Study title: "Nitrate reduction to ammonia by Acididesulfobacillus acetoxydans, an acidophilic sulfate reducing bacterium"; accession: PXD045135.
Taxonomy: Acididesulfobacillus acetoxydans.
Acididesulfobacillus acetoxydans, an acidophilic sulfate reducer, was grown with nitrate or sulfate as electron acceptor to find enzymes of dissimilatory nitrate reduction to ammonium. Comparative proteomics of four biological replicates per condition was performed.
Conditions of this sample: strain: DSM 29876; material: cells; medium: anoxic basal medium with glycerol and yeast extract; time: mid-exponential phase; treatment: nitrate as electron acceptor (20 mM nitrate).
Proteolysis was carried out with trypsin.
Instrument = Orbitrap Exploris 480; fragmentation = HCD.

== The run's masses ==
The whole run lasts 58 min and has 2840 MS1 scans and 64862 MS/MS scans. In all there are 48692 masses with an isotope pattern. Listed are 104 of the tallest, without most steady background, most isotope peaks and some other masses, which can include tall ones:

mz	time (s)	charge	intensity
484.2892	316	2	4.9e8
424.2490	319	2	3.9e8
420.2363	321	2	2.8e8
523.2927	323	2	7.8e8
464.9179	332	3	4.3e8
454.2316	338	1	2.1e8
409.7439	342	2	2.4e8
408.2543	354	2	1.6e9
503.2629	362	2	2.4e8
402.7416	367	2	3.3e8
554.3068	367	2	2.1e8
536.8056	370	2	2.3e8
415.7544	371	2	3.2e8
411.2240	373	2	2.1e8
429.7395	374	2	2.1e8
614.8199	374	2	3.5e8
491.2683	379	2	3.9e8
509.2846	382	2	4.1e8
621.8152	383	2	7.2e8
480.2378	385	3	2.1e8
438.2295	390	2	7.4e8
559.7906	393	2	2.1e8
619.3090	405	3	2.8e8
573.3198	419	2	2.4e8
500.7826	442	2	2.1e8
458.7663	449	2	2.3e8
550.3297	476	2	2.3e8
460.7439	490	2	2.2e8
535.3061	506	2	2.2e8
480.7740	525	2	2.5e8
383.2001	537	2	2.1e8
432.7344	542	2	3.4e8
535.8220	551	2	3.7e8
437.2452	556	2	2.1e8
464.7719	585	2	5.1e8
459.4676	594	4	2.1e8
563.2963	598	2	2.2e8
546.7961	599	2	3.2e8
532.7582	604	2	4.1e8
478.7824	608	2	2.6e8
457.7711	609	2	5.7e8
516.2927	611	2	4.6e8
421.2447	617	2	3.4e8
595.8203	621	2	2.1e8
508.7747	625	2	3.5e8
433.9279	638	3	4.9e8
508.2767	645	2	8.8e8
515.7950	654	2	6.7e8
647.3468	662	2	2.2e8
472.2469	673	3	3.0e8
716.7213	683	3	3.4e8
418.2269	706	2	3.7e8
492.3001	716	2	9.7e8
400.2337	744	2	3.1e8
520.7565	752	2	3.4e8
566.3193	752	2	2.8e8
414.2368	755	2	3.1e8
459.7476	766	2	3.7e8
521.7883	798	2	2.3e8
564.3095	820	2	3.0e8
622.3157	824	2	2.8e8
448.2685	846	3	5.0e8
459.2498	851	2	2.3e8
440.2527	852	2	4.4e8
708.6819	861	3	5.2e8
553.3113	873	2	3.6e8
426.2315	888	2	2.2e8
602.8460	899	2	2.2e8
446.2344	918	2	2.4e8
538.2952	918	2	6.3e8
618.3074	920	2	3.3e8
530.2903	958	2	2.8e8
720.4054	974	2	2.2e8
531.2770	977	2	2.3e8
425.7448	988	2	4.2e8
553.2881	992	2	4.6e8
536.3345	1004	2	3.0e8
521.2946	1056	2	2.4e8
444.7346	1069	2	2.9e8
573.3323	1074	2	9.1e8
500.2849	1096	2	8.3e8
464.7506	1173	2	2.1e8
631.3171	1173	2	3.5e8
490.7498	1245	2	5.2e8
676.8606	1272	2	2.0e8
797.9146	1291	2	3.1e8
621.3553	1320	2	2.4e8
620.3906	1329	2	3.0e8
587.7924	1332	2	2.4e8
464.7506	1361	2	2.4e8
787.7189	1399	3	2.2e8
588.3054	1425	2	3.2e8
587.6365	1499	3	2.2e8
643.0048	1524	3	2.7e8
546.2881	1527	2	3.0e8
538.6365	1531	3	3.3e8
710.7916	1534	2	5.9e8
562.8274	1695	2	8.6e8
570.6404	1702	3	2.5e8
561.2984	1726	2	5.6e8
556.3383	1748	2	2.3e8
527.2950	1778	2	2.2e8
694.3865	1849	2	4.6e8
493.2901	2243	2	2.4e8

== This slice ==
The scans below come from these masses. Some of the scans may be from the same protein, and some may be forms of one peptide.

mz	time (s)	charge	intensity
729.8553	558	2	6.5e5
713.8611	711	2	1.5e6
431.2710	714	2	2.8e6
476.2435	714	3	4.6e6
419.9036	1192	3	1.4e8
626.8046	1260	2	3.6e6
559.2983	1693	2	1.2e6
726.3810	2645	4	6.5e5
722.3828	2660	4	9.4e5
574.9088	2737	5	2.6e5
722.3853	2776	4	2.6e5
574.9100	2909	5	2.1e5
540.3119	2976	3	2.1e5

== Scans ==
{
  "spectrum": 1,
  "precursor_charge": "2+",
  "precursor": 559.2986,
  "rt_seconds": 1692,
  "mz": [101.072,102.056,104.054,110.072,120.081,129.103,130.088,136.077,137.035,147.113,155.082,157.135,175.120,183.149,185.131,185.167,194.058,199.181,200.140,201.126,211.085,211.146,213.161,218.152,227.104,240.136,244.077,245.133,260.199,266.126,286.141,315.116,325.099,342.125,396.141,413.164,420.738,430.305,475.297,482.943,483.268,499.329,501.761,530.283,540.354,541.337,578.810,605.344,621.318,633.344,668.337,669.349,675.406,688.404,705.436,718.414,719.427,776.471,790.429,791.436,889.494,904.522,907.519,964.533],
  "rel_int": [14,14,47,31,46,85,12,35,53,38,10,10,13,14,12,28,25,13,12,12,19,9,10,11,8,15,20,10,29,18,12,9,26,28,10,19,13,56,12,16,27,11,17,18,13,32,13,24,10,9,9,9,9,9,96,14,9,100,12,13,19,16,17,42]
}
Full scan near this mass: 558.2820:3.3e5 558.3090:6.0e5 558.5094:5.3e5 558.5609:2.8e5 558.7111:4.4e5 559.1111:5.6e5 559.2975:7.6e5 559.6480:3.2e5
Fragment ions: 147.113 y1; 260.199 y2; 430.305 y4; 705.436 y6; 776.471 y7; 907.519 y8; 964.533 y9; 211.085 b2; 342.125 b3; 413.164 b4; 129.103 y1-H2O; 130.088 y1-NH3; 541.337 y5-NH3; 688.404 y6-NH3; 101.072 immonium Q; 104.054 immonium M; 110.072 immonium H; 120.081 immonium F
Candidate sequences:
1) H[Oxidation]GMAFQGLLK [98%]
Source protein: Ferritin- like diiron domain protein (DEACI_0288, A0A8S0WDX7)

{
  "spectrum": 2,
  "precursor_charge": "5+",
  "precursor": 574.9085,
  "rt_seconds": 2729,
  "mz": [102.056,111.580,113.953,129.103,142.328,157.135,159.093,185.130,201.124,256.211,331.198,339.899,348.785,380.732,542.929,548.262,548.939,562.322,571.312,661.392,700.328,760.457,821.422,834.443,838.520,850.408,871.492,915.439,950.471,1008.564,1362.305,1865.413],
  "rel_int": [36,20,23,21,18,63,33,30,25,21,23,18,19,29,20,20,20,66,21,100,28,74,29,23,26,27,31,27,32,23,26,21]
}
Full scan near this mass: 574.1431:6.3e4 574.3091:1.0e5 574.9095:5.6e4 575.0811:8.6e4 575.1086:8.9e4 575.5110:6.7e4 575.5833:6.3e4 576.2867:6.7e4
Fragment ions: 562.322 y5; 661.392 y6; 331.198 y6++; 760.457 y7; 380.732 y7++; 185.130 b2; 700.328 b6; 129.103 y1-H2O; 157.135 a2; 571.312 precursor-H2O^5; 102.056 immonium E; 159.093 immonium W
Candidate sequences:
1) IAWEEAEHASKFAELLGEVVVADTKK [60%]
2) other [40%]
Source protein: Ferritin- like diiron domain protein (DEACI_0288, A0A8S0WDX7), if the peptide is right

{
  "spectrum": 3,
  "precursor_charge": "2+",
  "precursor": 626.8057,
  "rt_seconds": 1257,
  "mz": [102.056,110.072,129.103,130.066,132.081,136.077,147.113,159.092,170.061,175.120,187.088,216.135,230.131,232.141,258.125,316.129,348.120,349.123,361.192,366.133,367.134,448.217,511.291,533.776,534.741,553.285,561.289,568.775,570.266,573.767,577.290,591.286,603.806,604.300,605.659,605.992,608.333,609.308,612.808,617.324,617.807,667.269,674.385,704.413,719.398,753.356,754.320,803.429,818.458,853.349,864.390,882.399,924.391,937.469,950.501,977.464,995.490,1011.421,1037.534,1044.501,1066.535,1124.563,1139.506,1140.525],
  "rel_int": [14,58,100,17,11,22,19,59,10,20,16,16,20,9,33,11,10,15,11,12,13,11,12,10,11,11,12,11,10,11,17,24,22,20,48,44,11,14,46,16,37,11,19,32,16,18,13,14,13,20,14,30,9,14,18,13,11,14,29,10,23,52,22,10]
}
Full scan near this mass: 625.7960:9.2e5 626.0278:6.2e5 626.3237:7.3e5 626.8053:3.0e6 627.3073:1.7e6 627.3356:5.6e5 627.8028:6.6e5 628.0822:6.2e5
Fragment ions: 147.113 y1; 216.135 y2; 753.356 y7; 882.399 y8; 534.741 y9++; 570.266 y10++; 129.103 y1-H2O; 864.390 y8-H2O; 102.056 immonium E; 110.072 immonium H; 159.092 immonium W
Candidate sequences:
1) IAWEEAEHAS[Dehydrated]K [60%]
2) IAWEEAE[Dehydrated]HASK [10%]
3) other [30%]
The site of the modification is ambiguous.
Source protein: Ferritin- like diiron domain protein (DEACI_0288, A0A8S0WDX7), if the peptide is right

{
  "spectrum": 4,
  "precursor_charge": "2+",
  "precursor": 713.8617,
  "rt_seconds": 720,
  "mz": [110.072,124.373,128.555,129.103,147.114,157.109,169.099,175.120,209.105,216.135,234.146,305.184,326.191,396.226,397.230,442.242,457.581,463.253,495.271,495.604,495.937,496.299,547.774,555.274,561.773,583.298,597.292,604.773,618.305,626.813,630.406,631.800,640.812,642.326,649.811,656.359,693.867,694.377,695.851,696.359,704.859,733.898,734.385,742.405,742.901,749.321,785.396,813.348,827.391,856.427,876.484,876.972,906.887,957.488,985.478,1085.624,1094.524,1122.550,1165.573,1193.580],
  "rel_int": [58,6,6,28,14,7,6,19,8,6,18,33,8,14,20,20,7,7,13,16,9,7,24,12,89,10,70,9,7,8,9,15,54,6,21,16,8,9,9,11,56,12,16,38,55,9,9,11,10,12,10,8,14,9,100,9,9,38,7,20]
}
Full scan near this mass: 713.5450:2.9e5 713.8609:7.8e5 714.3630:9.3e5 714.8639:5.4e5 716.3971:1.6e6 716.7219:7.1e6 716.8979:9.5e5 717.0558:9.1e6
Fragment ions: 147.114 y1; 234.146 y2; 305.184 y3; 442.242 y4; 642.326 y6; 656.359 b5; 785.396 b6; 856.427 b7; 985.478 b8; 1122.550 b9; 561.773 b9++; 1193.580 b10; 597.292 b10++; 640.812 b11++; 129.103 y1-H2O; 216.135 y2-H2O; 626.813 y11-H2O++; 631.800 b11-H2O++; 957.488 a8; 704.859 precursor-H2O++; 209.105 int(HA); 110.072 immonium H
Candidate sequences:
1) RIAWEEAEHASK [99%]
Source protein: Ferritin- like diiron domain protein (DEACI_0288, A0A8S0WDX7)

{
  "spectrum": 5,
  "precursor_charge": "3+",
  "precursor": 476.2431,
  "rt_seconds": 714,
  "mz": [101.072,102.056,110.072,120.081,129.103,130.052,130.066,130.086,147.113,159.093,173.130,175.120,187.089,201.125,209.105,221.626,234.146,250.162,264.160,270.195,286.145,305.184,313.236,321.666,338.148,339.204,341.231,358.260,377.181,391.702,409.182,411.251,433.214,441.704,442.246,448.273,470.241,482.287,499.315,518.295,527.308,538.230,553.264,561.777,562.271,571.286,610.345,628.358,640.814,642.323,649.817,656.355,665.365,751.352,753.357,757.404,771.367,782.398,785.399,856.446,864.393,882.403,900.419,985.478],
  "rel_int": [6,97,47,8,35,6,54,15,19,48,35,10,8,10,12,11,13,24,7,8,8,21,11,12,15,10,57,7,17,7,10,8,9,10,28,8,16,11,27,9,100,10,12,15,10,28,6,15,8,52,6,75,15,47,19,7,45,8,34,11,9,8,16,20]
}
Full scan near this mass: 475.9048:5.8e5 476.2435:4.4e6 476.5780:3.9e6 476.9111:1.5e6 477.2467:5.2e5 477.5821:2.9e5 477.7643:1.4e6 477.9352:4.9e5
Same neutral mass as scan 4, at another charge and at about the same time. The peaks in common include that scan's b8, b9++, b11++, y1, y2, y3, y4 and y6.
Fragment ions: 147.113 y1; 234.146 y2; 305.184 y3; 442.246 y4; 221.626 y4++; 571.286 y5; 286.145 y5++; 642.323 y6; 321.666 y6++; 771.367 y7; 900.419 y8; 270.195 b2; 341.231 b3; 527.308 b4; 264.160 b4++; 656.355 b5; 785.399 b6; 985.478 b8; 561.777 b9++; 640.814 b11++; 129.103 y1-H2O; 130.086 y1-NH3; 753.357 y7-H2O; 377.181 y7-H2O++; 882.403 y8-H2O; 441.704 y8-H2O++; 553.264 b9-NH3++; 313.236 a3; 499.315 a4; 628.358 a5; 757.404 a6; 470.241 precursor-H2O+++; 209.105 int(HA); 338.148 int(AEH); 409.182 int(AEHA); 102.056 immonium E; 110.072 immonium H; 159.093 immonium W
Candidate sequences:
1) RIAWEEAEHASK [99%]
Source protein: Ferritin- like diiron domain protein (DEACI_0288, A0A8S0WDX7)

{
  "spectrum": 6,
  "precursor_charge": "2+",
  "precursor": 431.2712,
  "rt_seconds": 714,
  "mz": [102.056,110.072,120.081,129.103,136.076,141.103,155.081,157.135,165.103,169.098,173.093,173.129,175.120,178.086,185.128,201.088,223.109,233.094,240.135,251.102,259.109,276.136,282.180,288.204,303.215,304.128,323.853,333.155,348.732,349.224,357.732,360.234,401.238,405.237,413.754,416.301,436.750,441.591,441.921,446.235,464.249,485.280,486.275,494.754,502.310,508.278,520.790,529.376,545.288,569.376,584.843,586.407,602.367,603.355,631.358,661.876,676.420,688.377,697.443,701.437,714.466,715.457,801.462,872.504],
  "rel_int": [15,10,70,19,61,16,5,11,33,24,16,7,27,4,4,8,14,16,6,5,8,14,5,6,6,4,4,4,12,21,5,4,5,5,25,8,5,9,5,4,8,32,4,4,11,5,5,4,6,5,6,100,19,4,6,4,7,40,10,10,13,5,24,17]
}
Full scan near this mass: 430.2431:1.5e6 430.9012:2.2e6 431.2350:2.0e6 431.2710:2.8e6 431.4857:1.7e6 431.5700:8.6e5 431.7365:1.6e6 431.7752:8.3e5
Fragment ions: 175.120 y1; 303.215 y2; 416.301 y3; 586.407 y5; 714.466 y6; 357.732 y6++; 276.136 b2; 333.155 b3; 569.376 y5-NH3; 697.443 y6-NH3; 349.224 y6-NH3++; 259.109 b2-NH3; 120.081 immonium F
Candidate sequences:
1) FQGLLKR [99%]
Source protein: Ferritin- like diiron domain protein (DEACI_0288, A0A8S0WDX7)

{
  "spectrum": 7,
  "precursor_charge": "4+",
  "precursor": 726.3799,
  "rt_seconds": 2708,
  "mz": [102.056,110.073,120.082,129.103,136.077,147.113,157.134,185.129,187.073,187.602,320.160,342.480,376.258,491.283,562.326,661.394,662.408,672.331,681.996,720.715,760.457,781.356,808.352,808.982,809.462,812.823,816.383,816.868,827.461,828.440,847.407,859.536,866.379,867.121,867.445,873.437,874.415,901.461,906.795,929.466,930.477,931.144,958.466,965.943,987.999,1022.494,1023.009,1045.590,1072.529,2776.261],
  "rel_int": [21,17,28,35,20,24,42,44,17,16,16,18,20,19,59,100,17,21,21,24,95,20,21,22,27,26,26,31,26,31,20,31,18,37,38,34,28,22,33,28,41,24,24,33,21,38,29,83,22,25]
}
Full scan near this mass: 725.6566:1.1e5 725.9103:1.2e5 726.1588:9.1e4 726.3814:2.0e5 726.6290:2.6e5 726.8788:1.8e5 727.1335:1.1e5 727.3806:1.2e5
Fragment ions: 147.113 y1; 376.258 y3; 491.283 y4; 562.326 y5; 661.394 y6; 760.457 y7; 859.536 y8; 1045.590 y10; 906.795 y24+++; 930.477 y25+++; 185.129 b2; 816.383 b14++; 929.466 b16++; 1022.494 b18++; 681.996 b18+++; 129.103 y1-H2O; 157.134 a2; 187.073 int(GE); 102.056 immonium E; 110.073 immonium H; 120.082 immonium F
Candidate sequences:
1) IAW[Dioxidation]EEAEHASKFAELLGEVVVADTKK [35%]
2) other [65%]
Source protein: Ferritin- like diiron domain protein (DEACI_0288, A0A8S0WDX7), if the peptide is right

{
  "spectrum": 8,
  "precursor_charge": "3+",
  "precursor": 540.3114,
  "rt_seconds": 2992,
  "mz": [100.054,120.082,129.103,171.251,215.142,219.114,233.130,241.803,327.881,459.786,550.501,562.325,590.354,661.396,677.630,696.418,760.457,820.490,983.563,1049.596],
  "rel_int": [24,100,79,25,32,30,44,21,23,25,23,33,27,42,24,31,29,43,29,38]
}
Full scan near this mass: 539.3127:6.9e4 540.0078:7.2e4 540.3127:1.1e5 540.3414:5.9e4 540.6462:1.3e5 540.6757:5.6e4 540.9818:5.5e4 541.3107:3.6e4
Fragment ions: 562.325 y5; 661.396 y6; 760.457 y7; 219.114 b2; 129.103 y1-H2O; 120.082 immonium F
Candidate sequences:
1) FAELLGEVVVADTKK [90%]
Source protein: Ferritin- like diiron domain protein (DEACI_0288, A0A8S0WDX7)

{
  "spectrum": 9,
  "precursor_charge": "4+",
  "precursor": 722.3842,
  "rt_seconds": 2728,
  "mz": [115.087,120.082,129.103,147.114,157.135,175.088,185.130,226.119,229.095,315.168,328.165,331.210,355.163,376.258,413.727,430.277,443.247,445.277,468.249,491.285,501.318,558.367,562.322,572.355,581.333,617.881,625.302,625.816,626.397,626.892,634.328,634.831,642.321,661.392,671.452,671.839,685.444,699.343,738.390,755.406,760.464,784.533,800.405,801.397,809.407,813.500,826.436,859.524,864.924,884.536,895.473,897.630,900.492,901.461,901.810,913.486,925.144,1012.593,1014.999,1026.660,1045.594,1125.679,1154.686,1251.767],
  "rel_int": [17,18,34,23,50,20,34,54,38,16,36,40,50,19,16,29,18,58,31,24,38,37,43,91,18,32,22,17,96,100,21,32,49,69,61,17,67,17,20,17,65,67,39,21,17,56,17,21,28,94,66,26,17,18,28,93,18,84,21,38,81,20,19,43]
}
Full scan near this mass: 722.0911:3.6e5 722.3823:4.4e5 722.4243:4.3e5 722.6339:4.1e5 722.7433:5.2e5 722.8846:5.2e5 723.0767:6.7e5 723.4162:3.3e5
Fragment ions: 147.114 y1; 376.258 y3; 491.285 y4; 562.322 y5; 661.392 y6; 760.464 y7; 859.524 y8; 1045.594 y10; 901.461 y24+++; 925.144 y25+++; 185.130 b2; 864.924 b15++; 129.103 y1-H2O; 157.135 a2; 120.082 immonium F
Candidate sequences:
1) IAW[Oxidation]EEAEHASKFAELLGEVVVADTKK [25%]
2) IAWEEAEH[Oxidation]ASKFAELLGEVVVADTKK [10%]
3) other [65%]
The site of the modification is ambiguous.
Source protein: Ferritin- like diiron domain protein (DEACI_0288, A0A8S0WDX7), if the peptide is right

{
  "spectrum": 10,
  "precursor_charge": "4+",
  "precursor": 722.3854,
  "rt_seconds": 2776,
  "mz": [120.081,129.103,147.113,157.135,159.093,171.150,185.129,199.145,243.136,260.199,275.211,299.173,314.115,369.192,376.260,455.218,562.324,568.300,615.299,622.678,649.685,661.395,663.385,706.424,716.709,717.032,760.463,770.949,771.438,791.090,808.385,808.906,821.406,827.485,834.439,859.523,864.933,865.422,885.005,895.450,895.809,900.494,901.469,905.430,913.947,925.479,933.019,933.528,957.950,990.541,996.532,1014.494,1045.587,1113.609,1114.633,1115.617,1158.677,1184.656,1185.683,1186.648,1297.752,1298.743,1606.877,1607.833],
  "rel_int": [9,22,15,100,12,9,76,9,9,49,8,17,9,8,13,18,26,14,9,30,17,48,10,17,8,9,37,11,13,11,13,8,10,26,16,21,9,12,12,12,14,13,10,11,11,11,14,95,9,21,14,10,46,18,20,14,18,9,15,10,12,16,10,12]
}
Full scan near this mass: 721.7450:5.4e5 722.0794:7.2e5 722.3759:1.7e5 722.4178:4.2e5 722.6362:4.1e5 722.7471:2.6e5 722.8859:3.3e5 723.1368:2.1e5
Fragment ions: 147.113 y1; 275.211 y2; 376.260 y3; 562.324 y5; 661.395 y6; 760.463 y7; 859.523 y8; 1045.587 y10; 1158.677 y11; 791.090 y22+++; 901.469 y24+++; 185.129 b2; 808.385 b14++; 864.933 b15++; 1014.494 b18++; 129.103 y1-H2O; 369.192 b3-H2O; 157.135 a2; 120.081 immonium F; 159.093 immonium W
Candidate sequences:
1) IAW[Oxidation]EEAEHASKFAELLGEVVVADTKK [30%]
2) IAWEEAEH[Oxidation]ASKFAELLGEVVVADTKK [5%]
3) other [65%]
The site of the modification is ambiguous.
Source protein: Ferritin- like diiron domain protein (DEACI_0288, A0A8S0WDX7), if the peptide is right

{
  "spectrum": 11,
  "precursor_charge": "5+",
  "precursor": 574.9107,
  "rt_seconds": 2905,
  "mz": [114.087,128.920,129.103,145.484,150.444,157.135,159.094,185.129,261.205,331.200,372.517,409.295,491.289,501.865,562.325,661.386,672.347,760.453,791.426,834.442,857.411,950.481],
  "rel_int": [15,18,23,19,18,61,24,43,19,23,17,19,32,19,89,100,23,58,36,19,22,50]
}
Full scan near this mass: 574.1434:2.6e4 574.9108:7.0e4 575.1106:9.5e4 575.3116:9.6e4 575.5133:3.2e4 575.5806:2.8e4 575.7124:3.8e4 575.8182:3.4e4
Against scan 8, the neutral mass is about 1251.60 Da heavier. Recurring here: that scan's y5, y6 and y7.
Fragment ions: 491.289 y4; 562.325 y5; 661.386 y6; 331.200 y6++; 760.453 y7; 185.129 b2; 129.103 y1-H2O; 157.135 a2; 159.094 immonium W
Candidate sequences:
1) IAWEEAEHASKFAELLGEVVVADTKK [60%]
2) other [40%]
Source protein: Ferritin- like diiron domain protein (DEACI_0288, A0A8S0WDX7), if the peptide is right

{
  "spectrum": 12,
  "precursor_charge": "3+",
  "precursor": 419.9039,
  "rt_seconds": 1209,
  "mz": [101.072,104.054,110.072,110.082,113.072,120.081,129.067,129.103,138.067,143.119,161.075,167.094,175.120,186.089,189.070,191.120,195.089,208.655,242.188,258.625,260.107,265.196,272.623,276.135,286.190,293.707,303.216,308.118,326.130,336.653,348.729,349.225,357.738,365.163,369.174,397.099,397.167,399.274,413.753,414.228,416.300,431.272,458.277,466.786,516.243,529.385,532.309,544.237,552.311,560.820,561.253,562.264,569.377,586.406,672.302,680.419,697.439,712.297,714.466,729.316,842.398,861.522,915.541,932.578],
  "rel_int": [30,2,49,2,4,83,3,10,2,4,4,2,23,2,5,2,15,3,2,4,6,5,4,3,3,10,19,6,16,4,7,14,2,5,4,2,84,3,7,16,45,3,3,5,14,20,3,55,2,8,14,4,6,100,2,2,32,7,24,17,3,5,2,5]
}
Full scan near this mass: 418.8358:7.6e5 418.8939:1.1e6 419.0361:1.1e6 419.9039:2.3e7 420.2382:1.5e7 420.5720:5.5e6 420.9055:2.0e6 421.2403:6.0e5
Compared with scan 6, this peptide measures about 396.16 Da heavier. Shared peaks include scan 6's y1, y2, y3, y5, y6 and y6++. Shifted by that mass: that scan's b2 to 672.302 (b6 here), b3 to 729.316 (b7 here).
Fragment ions: 175.120 y1; 303.216 y2; 416.300 y3; 208.655 y3++; 529.385 y4; 265.196 y4++; 586.406 y5; 293.707 y5++; 714.466 y6; 357.738 y6++; 431.272 y7++; 932.578 y8; 466.786 y8++; 532.309 y9++; 560.820 y10++; 195.089 b2; 326.130 b3; 397.167 b4; 544.237 b5; 272.623 b5++; 672.302 b6; 336.653 b6++; 729.316 b7; 365.163 b7++; 842.398 b8; 286.190 y2-NH3; 399.274 y3-NH3; 569.377 y5-NH3; 697.439 y6-NH3; 349.225 y6-NH3++; 915.541 y8-NH3; 458.277 y8-NH3++; 552.311 y10-NH3++; 308.118 b3-H2O; 712.297 b7-NH3; 167.094 a2; 369.174 a4; 516.243 a5; 414.228 precursor-NH3+++; 161.075 int(GM-CO); 186.089 int(QG); 189.070 int(GM); 242.188 int(LK); 260.107 int(GMA); 276.135 int(FQ); 101.072 immonium Q; 104.054 immonium M; 110.072 immonium H; 120.081 immonium F
Candidate sequences:
1) HGMAFQGLLKR [99%]
Source protein: Ferritin- like diiron domain protein (DEACI_0288, A0A8S0WDX7)

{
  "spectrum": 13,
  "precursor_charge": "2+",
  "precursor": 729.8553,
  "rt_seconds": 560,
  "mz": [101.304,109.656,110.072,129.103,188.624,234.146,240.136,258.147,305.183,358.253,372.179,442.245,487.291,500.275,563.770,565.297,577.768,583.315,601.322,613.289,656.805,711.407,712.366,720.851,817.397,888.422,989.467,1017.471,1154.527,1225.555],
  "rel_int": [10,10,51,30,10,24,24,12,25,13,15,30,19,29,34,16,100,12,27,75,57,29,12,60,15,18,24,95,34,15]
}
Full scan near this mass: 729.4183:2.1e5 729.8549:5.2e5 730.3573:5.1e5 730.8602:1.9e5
Relative to scan 4, the neutral mass is about 31.99 Da heavier. The peaks in common include scan 4's y2, y3 and y4. Moved by the same mass, divided by the ion's charge: scan 4's b6 to 817.397, b7 to 888.422, b8 to 1017.471, b9 to 1154.527, b9++ to 577.768.
Fragment ions: 234.146 y2; 305.183 y3; 442.245 y4; 817.397 b6; 888.422 b7; 1017.471 b8; 1154.527 b9; 577.768 b9++; 1225.555 b10; 613.289 b10++; 656.805 b11++; 129.103 y1-H2O; 720.851 precursor-H2O++; 110.072 immonium H
Candidate sequences:
1) RIAW[Dioxidation]EEAEHASK [80%]
2) other [20%]
Source protein: Ferritin- like diiron domain protein (DEACI_0288, A0A8S0WDX7), if the peptide is right

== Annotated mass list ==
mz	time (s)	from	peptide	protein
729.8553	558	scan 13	RIAW[Dioxidation]EEAEHASK (uncertain)	Ferritin- like diiron domain protein (A0A8S0WDX7), if the peptide is right
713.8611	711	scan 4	RIAWEEAEHASK	Ferritin- like diiron domain protein (A0A8S0WDX7)
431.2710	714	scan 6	FQGLLKR	Ferritin- like diiron domain protein (A0A8S0WDX7)
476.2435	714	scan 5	RIAWEEAEHASK	Ferritin- like diiron domain protein (A0A8S0WDX7)
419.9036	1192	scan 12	HGMAFQGLLKR	Ferritin- like diiron domain protein (A0A8S0WDX7)
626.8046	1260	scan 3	IAWEEAEHAS[Dehydrated]K (uncertain)	Ferritin- like diiron domain protein (A0A8S0WDX7), if the peptide is right
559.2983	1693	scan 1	H[Oxidation]GMAFQGLLK	Ferritin- like diiron domain protein (A0A8S0WDX7)
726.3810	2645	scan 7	IAW[Dioxidation]EEAEHASKFAELLGEVVVADTKK (only a guess)	Ferritin- like diiron domain protein (A0A8S0WDX7), if the peptide is right
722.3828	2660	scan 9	IAW[Oxidation]EEAEHASKFAELLGEVVVADTKK (only a guess)	Ferritin- like diiron domain protein (A0A8S0WDX7), if the peptide is right
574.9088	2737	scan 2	IAWEEAEHASKFAELLGEVVVADTKK (uncertain)	Ferritin- like diiron domain protein (A0A8S0WDX7), if the peptide is right
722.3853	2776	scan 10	IAW[Oxidation]EEAEHASKFAELLGEVVVADTKK (only a guess)	Ferritin- like diiron domain protein (A0A8S0WDX7), if the peptide is right
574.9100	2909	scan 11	IAWEEAEHASKFAELLGEVVVADTKK (uncertain)	Ferritin- like diiron domain protein (A0A8S0WDX7), if the peptide is right
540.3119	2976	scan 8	FAELLGEVVVADTKK	Ferritin- like diiron domain protein (A0A8S0WDX7)

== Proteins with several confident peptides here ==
- Scans 1, 4, 5, 6, 8 and 12: 5 peptides of Ferritin- like diiron domain protein (DEACI_0288, A0A8S0WDX7). These scans cover residues 97-123 and 168-178 of its 180 residues. Scans 2, 3, 7, 9, 10, 11 and 13 may belong here too.